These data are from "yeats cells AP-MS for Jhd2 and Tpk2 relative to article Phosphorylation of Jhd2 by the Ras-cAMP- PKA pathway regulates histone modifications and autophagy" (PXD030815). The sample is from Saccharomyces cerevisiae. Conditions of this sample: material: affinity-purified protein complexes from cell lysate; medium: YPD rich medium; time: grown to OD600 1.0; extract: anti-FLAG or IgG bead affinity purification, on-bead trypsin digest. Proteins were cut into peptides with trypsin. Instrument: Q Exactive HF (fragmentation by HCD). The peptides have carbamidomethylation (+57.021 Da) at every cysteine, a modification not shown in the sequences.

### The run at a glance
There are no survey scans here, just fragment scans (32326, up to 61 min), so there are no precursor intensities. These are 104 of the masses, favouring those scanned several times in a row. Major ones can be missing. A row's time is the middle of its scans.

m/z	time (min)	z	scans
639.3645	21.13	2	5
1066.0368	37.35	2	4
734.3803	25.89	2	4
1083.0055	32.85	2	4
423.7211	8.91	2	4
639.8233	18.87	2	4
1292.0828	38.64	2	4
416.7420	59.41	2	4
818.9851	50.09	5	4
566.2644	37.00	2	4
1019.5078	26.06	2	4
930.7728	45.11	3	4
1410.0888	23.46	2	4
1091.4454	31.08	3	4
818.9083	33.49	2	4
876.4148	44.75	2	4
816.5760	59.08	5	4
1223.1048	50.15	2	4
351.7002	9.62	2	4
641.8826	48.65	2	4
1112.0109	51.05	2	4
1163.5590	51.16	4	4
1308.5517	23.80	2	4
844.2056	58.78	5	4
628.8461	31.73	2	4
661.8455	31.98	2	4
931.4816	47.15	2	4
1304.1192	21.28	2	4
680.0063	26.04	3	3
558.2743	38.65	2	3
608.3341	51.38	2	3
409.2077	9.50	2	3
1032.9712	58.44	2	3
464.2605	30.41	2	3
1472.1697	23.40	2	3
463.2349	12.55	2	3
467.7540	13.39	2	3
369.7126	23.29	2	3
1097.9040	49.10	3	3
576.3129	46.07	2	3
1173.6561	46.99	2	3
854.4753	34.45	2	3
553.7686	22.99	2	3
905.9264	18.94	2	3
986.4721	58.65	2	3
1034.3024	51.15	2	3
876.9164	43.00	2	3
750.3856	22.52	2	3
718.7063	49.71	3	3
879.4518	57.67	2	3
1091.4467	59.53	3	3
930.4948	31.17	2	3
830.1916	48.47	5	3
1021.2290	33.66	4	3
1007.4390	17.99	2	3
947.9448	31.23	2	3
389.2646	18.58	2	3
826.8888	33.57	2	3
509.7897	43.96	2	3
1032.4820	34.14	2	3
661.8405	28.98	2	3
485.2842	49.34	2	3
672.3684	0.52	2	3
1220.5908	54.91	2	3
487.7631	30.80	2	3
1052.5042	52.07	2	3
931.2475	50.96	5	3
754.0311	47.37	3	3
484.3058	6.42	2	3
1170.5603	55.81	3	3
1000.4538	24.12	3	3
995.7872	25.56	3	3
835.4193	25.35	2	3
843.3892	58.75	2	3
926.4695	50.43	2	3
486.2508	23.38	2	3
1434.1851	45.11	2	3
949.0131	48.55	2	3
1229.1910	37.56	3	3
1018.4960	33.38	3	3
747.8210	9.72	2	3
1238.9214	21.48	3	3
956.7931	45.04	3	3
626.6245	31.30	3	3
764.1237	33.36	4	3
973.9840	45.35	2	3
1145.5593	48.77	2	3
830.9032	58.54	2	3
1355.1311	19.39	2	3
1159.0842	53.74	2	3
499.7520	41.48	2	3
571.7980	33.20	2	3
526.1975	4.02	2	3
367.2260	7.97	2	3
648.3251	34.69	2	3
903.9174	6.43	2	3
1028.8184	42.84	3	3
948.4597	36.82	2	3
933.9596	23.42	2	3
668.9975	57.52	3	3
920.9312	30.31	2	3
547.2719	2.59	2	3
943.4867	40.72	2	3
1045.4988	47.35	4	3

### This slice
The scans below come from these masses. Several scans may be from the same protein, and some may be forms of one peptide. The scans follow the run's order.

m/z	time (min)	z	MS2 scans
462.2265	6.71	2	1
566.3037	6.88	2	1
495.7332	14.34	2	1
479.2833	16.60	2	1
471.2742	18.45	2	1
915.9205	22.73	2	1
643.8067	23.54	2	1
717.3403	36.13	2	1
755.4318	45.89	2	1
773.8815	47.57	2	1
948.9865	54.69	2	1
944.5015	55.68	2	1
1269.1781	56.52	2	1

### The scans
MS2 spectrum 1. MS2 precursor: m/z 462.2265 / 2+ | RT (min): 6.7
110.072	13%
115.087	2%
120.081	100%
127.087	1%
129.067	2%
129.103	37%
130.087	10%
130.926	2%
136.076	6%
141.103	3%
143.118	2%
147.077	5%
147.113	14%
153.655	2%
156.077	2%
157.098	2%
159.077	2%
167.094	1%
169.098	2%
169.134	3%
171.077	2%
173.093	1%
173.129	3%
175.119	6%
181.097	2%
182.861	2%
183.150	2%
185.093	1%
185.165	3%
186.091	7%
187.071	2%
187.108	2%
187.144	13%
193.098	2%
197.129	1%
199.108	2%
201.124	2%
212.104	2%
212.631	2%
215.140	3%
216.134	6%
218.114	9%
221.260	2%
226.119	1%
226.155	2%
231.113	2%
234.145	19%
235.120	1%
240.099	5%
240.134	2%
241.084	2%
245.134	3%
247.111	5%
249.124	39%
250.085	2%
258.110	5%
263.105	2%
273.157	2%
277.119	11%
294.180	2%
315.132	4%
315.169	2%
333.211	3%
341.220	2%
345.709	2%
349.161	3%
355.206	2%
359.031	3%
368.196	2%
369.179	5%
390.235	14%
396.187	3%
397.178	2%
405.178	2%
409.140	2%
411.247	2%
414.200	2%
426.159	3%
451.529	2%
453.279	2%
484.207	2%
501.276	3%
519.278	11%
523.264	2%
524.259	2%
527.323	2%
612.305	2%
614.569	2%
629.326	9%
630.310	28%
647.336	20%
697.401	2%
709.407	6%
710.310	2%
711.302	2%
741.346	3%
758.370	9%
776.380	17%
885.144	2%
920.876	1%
Rank 1: FEQEGVSK, probability 99%
Annotation:
  120.081 imm F
  129.103 y1-H2O
  130.087 y1-NH3
  147.113 y1
  157.098 internal GV
  159.077 internal EG-CO
  187.071 internal EG
  187.108 y4-NH3++
  216.134 y2-H2O
  234.145 y2
  240.099 internal EQ-H2O
  249.124 a2
  258.110 internal EQ
  277.119 b2
  315.132 internal QEG
  315.169 y6-H2O++
  333.211 y3
  390.235 y4
  405.178 b3
  414.200 internal QEGV
  519.278 y5
  629.326 y6-H2O
  630.310 y6-NH3
  647.336 y6
  758.370 y7-H2O
  776.380 y7

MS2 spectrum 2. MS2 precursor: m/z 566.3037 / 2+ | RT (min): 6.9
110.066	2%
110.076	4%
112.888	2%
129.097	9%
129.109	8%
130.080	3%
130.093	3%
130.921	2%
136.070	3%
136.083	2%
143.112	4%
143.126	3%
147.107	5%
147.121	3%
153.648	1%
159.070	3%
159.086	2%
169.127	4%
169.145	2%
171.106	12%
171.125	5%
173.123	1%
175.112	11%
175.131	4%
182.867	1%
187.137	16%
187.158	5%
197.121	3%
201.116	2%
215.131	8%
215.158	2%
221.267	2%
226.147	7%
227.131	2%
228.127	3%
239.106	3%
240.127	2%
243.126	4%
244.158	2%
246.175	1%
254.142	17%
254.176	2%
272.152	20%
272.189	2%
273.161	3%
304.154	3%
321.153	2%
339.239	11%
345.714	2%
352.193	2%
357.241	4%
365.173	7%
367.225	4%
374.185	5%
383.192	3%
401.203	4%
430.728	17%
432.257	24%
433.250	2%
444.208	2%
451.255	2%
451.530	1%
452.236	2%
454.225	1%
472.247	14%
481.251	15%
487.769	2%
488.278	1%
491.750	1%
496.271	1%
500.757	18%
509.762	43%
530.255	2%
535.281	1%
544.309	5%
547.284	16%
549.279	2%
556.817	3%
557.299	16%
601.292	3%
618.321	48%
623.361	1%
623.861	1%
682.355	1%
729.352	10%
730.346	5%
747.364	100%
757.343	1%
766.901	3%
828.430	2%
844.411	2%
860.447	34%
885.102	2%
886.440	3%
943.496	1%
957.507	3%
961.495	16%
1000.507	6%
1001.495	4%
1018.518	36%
Rank 1: IGTIEADKER, probability 99%
Annotation:
  374.185 y6++
  401.203 internal GTIE
  430.728 y7++
  432.257 y3
  444.208 internal EADK
  472.247 y8-H2O++
  481.251 y8++
  500.757 y9-H2O++
  509.762 y9++
  530.255 y4-NH3
  547.284 y4
  557.299 parent-H2O++
  601.292 y5-NH3
  618.321 y5
  729.352 y6-H2O
  747.364 y6
  860.447 y7
  961.495 y8
  1000.507 y9-H2O
  1001.495 y9-NH3
  1018.518 y9

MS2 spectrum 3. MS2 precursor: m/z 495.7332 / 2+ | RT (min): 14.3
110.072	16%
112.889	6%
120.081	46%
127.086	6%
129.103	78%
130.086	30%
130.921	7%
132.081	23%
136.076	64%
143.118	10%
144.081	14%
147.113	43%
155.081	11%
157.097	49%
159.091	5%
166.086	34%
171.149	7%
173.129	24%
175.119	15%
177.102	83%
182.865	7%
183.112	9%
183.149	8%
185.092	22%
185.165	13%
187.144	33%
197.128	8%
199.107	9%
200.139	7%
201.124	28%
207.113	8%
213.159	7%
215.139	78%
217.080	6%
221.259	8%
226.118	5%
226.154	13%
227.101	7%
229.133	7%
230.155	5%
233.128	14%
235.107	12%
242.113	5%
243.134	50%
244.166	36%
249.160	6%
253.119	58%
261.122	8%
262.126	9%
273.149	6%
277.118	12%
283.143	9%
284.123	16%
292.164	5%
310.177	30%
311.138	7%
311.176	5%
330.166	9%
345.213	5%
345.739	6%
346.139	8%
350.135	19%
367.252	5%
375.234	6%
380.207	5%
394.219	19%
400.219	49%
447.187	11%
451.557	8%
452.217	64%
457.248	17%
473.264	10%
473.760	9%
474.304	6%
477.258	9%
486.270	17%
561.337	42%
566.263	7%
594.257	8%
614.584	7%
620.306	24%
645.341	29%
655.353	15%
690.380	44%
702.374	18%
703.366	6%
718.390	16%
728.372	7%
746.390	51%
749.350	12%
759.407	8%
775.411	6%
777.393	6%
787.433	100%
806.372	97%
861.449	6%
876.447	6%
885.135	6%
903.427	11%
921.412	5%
Rank 1: SPGEYFYK, probability 99%
Annotation:
  120.081 imm F
  129.103 y1-H2O
  130.086 y1-NH3
  136.076 imm Y
  147.113 y1
  157.097 a2
  185.092 b2
  242.113 b3
  284.123 internal PGE
  292.164 y2-H2O
  310.177 y2
  350.135 internal GEY
  447.187 internal PGEY
  452.217 y7++
  457.248 y3
  594.257 internal PGEYF
  620.306 y4
  749.350 y5
  806.372 y6
  903.427 y7

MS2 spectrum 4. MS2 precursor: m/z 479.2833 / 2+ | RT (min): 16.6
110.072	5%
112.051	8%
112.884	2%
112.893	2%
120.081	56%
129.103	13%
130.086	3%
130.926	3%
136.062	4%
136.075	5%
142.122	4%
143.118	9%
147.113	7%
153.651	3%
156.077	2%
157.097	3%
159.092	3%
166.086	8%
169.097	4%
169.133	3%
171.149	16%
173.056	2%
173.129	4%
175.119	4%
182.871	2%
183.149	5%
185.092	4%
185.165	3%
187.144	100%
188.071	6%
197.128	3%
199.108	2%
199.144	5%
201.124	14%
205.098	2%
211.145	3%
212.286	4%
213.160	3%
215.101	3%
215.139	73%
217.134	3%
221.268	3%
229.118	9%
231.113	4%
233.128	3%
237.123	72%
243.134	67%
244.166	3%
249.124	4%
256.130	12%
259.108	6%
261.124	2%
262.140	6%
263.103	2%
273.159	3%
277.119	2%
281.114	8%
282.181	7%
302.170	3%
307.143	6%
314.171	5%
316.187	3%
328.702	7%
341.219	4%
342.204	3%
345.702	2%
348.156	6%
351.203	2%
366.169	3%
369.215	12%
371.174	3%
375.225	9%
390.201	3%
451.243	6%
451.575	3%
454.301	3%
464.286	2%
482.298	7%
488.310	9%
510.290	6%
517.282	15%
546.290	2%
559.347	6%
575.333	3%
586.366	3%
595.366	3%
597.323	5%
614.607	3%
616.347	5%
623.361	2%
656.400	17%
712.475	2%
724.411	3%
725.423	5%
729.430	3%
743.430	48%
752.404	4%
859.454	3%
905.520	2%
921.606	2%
Rank 1: TISPALLDK, probability 99%
Annotation:
  129.103 y1-H2O
  130.086 y1-NH3
  147.113 y1
  187.144 a2
  197.128 b2-H2O
  215.139 b2
  256.130 internal SPA
  262.140 y2
  282.181 internal PAL
  302.170 b3
  328.702 y6++
  342.204 internal LLD
  369.215 internal ISPA
  375.225 y3
  488.310 y4
  510.290 internal PALLD
  559.347 y5
  656.400 y6
  725.423 y7-H2O
  743.430 y7

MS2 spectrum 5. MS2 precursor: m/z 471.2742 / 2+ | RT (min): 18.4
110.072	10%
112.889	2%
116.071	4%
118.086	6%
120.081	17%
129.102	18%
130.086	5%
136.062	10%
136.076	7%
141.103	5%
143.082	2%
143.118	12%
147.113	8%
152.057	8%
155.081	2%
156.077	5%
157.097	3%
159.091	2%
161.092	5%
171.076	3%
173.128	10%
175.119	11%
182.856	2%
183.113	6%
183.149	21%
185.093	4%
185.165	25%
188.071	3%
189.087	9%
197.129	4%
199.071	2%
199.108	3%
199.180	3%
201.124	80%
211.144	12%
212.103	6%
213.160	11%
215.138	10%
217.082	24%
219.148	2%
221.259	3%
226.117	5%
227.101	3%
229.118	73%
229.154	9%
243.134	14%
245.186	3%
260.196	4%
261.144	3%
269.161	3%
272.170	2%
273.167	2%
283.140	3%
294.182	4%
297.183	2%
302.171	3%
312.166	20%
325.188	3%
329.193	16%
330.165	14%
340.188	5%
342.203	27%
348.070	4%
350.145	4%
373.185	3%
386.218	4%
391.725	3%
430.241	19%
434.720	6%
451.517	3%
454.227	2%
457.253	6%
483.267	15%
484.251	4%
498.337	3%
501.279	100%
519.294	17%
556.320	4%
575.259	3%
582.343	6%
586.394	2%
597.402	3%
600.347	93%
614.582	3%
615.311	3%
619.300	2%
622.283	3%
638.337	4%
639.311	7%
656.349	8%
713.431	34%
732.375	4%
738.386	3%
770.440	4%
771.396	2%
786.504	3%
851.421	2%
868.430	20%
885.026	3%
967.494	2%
Rank 1: DLLVATPGR, probability 98%
Annotation:
  155.081 internal PG
  175.119 y1
  185.165 internal LV-CO
  199.108 internal TP
  201.124 a2
  213.160 internal LV
  229.118 b2
  312.166 y3-NH3
  329.193 y3
  342.203 b3
  430.241 y4
  483.267 y5-H2O
  484.251 y5-NH3
  501.279 y5
  600.347 y6
  713.431 y7

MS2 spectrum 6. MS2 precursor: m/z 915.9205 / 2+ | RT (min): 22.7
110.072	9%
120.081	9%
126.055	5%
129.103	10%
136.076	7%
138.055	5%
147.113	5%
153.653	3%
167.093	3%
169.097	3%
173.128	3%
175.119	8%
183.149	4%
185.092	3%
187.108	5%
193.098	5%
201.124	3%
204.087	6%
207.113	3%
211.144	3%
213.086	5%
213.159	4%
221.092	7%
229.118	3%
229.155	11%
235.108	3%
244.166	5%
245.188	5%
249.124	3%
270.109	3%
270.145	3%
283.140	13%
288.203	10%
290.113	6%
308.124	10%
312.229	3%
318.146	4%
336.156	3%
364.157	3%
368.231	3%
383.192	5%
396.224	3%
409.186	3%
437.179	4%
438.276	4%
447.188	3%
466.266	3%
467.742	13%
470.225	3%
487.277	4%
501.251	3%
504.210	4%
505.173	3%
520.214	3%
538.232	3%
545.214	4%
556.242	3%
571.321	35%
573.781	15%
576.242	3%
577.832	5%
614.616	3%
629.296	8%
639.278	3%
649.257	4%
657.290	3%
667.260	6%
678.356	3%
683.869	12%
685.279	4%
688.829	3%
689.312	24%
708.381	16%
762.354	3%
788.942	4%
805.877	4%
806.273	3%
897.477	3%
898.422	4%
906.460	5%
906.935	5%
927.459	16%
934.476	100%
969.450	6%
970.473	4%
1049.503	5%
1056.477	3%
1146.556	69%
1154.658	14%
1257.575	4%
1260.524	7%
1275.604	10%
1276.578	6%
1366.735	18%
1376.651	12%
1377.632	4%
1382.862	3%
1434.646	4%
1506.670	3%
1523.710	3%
Rank 1: GYSFTEPDPEHPGELR, probability 99%
Annotation:
  110.072 imm H
  120.081 imm F
  136.076 imm Y
  175.119 y1
  185.092 internal PD-CO
  193.098 a2
  207.113 internal SF-CO
  213.086 internal PD
  221.092 b2
  235.108 internal SF
  249.124 internal FT
  288.203 y2
  290.113 b3-H2O
  308.124 b3
  318.146 internal SFT-H2O
  336.156 internal SFT
  437.179 b4-H2O
  467.742 y8++
  538.232 b5-H2O
  556.242 b5
  571.321 y5
  573.781 y10++
  576.242 internal PDPEH
  629.296 y11-H2O++
  657.290 a6
  685.279 b6
  688.829 y12++
  708.381 y6
  762.354 y13++
  805.877 y14++
  934.476 y8
  1049.503 y9
  1146.556 y10
  1257.575 y11-H2O
  1260.524 b11
  1275.604 y11
  1376.651 y12
  1506.670 y13-NH3
  1523.710 y13

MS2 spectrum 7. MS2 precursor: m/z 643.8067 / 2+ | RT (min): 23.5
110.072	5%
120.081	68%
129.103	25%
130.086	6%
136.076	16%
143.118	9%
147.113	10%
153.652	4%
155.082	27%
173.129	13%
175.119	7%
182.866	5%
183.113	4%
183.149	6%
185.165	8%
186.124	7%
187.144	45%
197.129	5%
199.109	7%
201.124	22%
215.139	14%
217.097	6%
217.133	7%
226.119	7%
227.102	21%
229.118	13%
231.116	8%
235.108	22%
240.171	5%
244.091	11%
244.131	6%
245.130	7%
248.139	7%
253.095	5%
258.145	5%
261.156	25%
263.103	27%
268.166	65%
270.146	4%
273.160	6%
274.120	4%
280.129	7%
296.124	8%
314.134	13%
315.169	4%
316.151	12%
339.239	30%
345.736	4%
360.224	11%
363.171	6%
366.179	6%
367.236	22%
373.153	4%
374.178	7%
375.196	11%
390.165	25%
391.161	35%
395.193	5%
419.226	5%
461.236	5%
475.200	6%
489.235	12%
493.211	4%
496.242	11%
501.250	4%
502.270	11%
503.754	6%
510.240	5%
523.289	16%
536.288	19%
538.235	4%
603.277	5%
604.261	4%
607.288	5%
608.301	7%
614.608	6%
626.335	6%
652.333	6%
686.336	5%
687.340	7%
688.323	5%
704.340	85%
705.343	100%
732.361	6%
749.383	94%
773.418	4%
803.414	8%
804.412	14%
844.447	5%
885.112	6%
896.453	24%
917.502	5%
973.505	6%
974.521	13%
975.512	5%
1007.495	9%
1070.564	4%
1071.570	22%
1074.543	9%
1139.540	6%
Rank 1: FDQFPEYVNK, probability 99%
Annotation:
  120.081 imm F
  129.103 y1-H2O
  130.086 y1-NH3
  136.076 imm Y
  147.113 y1
  235.108 a2
  244.131 y2-NH3
  261.156 y2
  263.103 b2
  360.224 y3
  363.171 a3
  373.153 b3-H2O
  375.196 y6++
  390.165 internal PEY
  391.161 b3
  489.235 internal PEYV
  503.754 y8-H2O++
  523.289 y4
  538.235 b4
  603.277 internal PEYVN
  652.333 y5
  732.361 y6-NH3
  749.383 y6
  896.453 y7
  1139.540 y9

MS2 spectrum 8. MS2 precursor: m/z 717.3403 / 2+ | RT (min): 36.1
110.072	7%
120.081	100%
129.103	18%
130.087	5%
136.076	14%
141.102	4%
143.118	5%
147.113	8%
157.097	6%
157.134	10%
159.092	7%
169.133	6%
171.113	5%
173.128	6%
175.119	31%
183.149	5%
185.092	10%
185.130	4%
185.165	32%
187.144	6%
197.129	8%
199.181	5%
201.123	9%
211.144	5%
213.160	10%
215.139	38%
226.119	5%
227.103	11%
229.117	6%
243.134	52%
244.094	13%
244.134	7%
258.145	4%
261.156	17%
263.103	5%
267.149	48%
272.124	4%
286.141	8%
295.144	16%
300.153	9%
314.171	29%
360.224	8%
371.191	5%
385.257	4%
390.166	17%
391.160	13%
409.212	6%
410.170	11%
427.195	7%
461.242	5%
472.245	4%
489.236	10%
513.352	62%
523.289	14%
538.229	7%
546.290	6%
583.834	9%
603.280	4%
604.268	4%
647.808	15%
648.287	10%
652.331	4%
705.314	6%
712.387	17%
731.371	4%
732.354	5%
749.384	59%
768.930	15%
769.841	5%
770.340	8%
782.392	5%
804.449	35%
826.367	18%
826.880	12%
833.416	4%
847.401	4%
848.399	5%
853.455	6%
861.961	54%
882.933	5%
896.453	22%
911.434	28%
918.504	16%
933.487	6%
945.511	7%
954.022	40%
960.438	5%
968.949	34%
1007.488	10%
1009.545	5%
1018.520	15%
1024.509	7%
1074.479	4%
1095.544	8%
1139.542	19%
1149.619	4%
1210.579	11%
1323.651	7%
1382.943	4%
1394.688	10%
Compared with scan 7, this peptide measures about 147.07 Da heavier. The peaks in common include scan 7's y1, y2, y3, y4, y5, y6, y7 and y9. Shifted by that mass: that scan's b2 to 410.170 (b3 here), b3 to 538.229 (b4 here).
Rank 1: FFDQFPEYVNK, probability 99%
Annotation:
  120.081 imm F
  129.103 y1-H2O
  130.087 y1-NH3
  136.076 imm Y
  147.113 y1
  261.156 y2
  267.149 a2
  295.144 b2
  360.224 y3
  390.166 internal PEY
  391.160 internal FDQ
  410.170 b3
  489.236 internal PEYV
  523.289 y4
  538.229 b4
  603.280 internal PEYVN
  652.331 y5
  731.371 y6-H2O
  732.354 y6-NH3
  749.384 y6
  896.453 y7
  1007.488 y8-NH3
  1024.509 y8
  1139.542 y9

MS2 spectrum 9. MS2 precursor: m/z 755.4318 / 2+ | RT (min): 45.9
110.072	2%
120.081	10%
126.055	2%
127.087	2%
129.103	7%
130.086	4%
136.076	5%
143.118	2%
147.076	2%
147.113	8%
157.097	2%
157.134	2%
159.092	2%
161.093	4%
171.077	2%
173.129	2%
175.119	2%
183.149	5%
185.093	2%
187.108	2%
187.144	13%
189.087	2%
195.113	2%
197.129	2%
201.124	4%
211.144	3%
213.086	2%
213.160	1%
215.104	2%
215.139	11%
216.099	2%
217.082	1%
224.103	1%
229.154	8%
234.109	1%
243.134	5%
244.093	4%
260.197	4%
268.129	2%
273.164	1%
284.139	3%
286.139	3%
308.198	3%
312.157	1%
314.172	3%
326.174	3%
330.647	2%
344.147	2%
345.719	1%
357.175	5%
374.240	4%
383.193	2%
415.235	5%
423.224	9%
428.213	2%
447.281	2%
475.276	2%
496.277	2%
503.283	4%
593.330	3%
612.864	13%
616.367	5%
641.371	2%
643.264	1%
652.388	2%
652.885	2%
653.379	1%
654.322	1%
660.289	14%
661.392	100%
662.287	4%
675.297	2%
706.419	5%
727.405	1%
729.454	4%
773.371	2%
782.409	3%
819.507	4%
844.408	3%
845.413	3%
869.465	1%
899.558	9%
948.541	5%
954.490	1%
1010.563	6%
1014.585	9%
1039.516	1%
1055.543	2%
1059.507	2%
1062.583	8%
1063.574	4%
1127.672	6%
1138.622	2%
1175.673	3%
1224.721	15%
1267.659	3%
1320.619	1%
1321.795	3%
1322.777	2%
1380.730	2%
Rank 1: TSPPLDGLLLENIK, probability 99%
Annotation:
  129.103 y1-H2O
  130.086 y1-NH3
  147.113 y1
  157.097 internal SP-CO
  161.093 a2
  171.077 b2-H2O
  183.149 internal PL-CO
  185.093 internal SP
  189.087 b2
  195.113 internal PP
  211.144 internal PL
  215.139 internal LE-CO
  216.099 internal EN-CO
  243.134 internal LE
  244.093 internal EN
  260.197 y2
  268.129 b3-H2O
  286.139 b3
  308.198 internal PPL
  326.174 internal PLD
  357.175 internal LEN
  374.240 y3
  383.193 b4
  423.224 internal PPLD
  496.277 b5
  503.283 y4
  593.330 internal PPLDGL
  612.864 y11++
  616.367 y5
  652.388 y12-H2O++
  652.885 y12-H2O++ isotope
  661.392 y12++
  729.454 y6
  899.558 y8
  1014.585 y9
  1127.672 y10
  1224.721 y11

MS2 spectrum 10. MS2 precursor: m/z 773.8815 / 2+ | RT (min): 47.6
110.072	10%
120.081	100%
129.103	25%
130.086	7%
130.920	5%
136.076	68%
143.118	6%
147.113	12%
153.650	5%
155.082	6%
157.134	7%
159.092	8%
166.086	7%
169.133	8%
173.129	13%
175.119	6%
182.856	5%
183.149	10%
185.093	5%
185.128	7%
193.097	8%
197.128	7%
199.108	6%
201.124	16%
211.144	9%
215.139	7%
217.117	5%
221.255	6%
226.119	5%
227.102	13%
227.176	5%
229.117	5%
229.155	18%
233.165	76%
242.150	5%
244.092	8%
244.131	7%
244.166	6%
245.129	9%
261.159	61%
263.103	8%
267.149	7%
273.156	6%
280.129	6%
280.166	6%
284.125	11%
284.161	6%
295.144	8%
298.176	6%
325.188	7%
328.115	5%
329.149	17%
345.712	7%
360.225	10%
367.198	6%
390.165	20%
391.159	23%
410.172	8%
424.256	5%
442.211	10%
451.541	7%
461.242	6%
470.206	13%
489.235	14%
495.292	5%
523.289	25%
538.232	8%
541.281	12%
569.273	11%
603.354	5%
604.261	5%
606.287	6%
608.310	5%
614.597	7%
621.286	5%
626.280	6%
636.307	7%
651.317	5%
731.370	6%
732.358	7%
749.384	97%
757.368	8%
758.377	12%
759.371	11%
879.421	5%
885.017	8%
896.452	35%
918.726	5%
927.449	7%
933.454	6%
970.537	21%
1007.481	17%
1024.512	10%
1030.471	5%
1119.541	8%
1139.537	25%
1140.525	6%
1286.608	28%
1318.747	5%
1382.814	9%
Compared with scan 8, this peptide measures about 113.08 Da heavier. Shared peaks include scan 8's y1, y3, y4, y6, y7, y8 and y9. Moved by the same mass: that scan's b4 to 651.317 (b5 here).
Rank 1: LFFDQFPEYVNK, probability 99%
Annotation:
  120.081 imm F
  129.103 y1-H2O
  130.086 y1-NH3
  136.076 imm Y
  147.113 y1
  199.108 internal PE-CO
  227.102 internal PE
  233.165 a2
  244.092 internal DQ
  244.131 y2-NH3
  245.129 internal FP
  261.159 b2
  263.103 internal FD
  267.149 internal FF-CO
  295.144 internal FF
  360.225 y3
  390.165 internal PEY
  391.159 internal FDQ
  410.172 internal FFD
  489.235 internal PEYV
  523.289 y4
  538.232 internal FFDQ
  651.317 b5
  731.370 y6-H2O
  732.358 y6-NH3
  749.384 y6
  879.421 y7-NH3
  896.452 y7
  1007.481 y8-NH3
  1024.512 y8
  1139.537 y9
  1286.608 b10

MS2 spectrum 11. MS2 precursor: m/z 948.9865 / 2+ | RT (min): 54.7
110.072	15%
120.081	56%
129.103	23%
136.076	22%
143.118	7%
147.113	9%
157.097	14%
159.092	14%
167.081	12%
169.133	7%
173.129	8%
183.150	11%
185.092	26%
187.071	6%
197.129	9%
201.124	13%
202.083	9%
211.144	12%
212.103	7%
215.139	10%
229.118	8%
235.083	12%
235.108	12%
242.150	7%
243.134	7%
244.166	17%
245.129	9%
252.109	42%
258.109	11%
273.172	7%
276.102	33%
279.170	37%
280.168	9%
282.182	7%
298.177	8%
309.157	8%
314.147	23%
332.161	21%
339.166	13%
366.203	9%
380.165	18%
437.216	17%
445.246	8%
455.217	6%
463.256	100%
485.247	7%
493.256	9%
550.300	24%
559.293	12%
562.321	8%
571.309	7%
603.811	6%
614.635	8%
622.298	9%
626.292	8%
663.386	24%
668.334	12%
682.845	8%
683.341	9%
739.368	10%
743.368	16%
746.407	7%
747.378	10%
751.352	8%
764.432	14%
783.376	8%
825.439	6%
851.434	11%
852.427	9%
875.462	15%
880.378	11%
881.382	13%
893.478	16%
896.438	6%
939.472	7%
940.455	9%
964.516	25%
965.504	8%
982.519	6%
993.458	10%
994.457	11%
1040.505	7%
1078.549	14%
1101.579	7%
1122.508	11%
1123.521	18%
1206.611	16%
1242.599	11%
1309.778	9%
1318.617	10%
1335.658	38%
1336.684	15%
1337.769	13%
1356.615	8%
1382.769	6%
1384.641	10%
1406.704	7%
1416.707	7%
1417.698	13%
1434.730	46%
Rank 1: GLHEILTEANQEVPSFL, probability 99%
Annotation:
  110.072 imm H
  120.081 imm F
  143.118 a2
  279.170 y2
  314.147 internal ANQ
  332.161 internal PSF
  366.203 y3
  437.216 b4
  445.246 y4-H2O
  463.256 y4
  550.300 b5
  562.321 y5
  603.811 b11++
  663.386 b6
  668.334 b12++
  764.432 b7
  875.462 b8-H2O
  893.478 b8
  964.516 b9
  1078.549 b10
  1206.611 b11
  1318.617 b12-NH3
  1335.658 b12
  1416.707 b13-H2O
  1417.698 b13-NH3
  1434.730 b13

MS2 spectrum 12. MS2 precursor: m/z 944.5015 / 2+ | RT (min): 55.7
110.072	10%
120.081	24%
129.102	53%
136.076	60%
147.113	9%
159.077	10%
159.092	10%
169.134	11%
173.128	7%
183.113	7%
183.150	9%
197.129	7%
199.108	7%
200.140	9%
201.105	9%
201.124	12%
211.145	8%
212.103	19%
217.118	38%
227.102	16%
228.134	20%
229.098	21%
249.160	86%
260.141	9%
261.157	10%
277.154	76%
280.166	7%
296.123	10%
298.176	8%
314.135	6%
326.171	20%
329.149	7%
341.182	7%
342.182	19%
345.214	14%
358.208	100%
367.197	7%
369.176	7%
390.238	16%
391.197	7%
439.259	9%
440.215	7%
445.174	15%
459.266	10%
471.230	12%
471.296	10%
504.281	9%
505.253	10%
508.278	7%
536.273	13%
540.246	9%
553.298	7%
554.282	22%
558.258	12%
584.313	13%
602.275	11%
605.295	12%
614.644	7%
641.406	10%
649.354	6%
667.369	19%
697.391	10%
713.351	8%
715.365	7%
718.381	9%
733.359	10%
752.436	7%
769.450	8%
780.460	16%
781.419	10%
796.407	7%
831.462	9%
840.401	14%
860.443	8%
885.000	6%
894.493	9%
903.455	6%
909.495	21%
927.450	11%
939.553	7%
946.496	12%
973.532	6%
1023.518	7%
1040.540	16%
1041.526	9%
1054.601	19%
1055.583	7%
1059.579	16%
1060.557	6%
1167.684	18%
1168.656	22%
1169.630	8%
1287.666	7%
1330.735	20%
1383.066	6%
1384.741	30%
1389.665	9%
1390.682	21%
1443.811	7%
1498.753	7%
Rank 1: DTPMLYLDAVQGLIPNK, probability 99%
Annotation:
  129.102 y1-H2O
  136.076 imm Y
  147.113 y1
  261.157 y2
  296.123 b3-H2O
  314.135 b3
  341.182 y3-NH3
  342.182 internal PML
  358.208 y3
  390.238 internal LYL
  445.174 b4
  471.296 y4
  540.246 b5-H2O
  558.258 b5
  641.406 y6
  733.359 internal PMLYLD
  752.436 y7-NH3
  769.450 y7
  939.553 y9
  1054.601 y10
  1167.684 y11
  1330.735 y12
  1443.811 y13

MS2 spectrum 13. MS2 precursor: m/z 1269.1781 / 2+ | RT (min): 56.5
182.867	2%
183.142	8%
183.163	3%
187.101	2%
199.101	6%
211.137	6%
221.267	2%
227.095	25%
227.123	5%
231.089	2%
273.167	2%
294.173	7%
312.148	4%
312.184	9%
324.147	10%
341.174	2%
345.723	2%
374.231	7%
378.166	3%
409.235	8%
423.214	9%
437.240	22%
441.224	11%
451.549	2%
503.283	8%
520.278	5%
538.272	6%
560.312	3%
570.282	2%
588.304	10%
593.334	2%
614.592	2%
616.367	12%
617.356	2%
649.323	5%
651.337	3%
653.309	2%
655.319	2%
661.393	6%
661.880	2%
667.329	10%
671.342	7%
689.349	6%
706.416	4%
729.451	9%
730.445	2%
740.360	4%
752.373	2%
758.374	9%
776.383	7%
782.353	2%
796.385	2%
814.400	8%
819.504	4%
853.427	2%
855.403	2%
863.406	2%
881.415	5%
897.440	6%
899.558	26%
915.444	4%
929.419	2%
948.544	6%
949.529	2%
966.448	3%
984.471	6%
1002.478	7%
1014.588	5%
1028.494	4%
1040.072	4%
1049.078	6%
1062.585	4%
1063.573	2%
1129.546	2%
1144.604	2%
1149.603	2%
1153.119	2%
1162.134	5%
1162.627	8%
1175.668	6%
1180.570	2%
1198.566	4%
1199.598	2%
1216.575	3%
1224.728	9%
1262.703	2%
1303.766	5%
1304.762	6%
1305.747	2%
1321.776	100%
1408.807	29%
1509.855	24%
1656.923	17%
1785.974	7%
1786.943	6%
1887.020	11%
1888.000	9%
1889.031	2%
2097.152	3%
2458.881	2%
Against scan 9, this peptide measures about 1027.49 Da heavier. The peaks in common include scan 9's y4, y5, y6, y8, y9, y11 and y12++. Shifted by that mass: scan 9's b2 to 1216.575 (b11 here).
Rank 1: DVPEPITEFTSPPLDGLLLENIK, probability 99%
Annotation:
  378.166 internal TEF
  437.240 internal PEPI
  503.283 y4
  588.304 internal PITEF
  593.334 internal PPLDGL
  616.367 y5
  651.337 b6
  661.393 y12++
  667.329 internal PEPITE
  689.349 internal PITEFT
  729.451 y6
  899.558 y8
  1014.588 y9
  1028.494 b9
  1040.072 y19-H2O++
  1049.078 y19++
  1129.546 b10
  1153.119 y21-H2O++
  1162.134 y21++
  1162.627 y21++ isotope
  1198.566 b11-H2O
  1216.575 b11
  1224.728 y11
  1303.766 y12-H2O
  1304.762 y12-H2O isotope
  1321.776 y12
  1408.807 y13
  1509.855 y14
  1656.923 y15
  1785.974 y16
  1887.020 y17
  2097.152 y19

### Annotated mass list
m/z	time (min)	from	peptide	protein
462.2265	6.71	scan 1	FEQEGVSK	TAL1
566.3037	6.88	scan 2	IGTIEADKER	IMD4
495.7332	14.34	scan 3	SPGEYFYK	IMD4
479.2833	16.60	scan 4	TISPALLDK	TAL1
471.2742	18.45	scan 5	DLLVATPGR	DED1 (or a close relative)
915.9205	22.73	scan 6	GYSFTEPDPEHPGELR	FSH1
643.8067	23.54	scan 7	FDQFPEYVNK	PRC1
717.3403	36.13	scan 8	FFDQFPEYVNK	PRC1
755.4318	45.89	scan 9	TSPPLDGLLLENIK	DED1
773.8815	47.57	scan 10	LFFDQFPEYVNK	PRC1
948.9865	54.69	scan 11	GLHEILTEANQEVPSFL	DED1
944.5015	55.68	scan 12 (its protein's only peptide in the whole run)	DTPMLYLDAVQGLIPNK	YLR225C (rests on one peptide)
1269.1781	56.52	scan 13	DVPEPITEFTSPPLDGLLLENIK	DED1

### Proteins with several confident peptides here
- Scans 1 and 4: 2 peptides of Transaldolase (TAL1, P15019). These scans cover residues 131-138 and 255-263 of its 335 residues.
- Scans 2 and 3: 2 peptides of Inosine-5'-monophosphate dehydrogenase 4 (IMD4, P50094). These scans cover residues 255-264 and 401-408 of its 524 residues.
- Scans 5, 9, 11 and 13: 4 peptides of ATP-dependent RNA helicase DED1 (DED1, P06634). These scans cover residues 136-158, 277-285 and 513-529 of its 604 residues. 1 of the peptides could also come from a close relative.
- Scans 7, 8 and 10: 3 peptides of Carboxypeptidase Y (PRC1, P00729). These scans cover residues 236-247 of its 532 residues.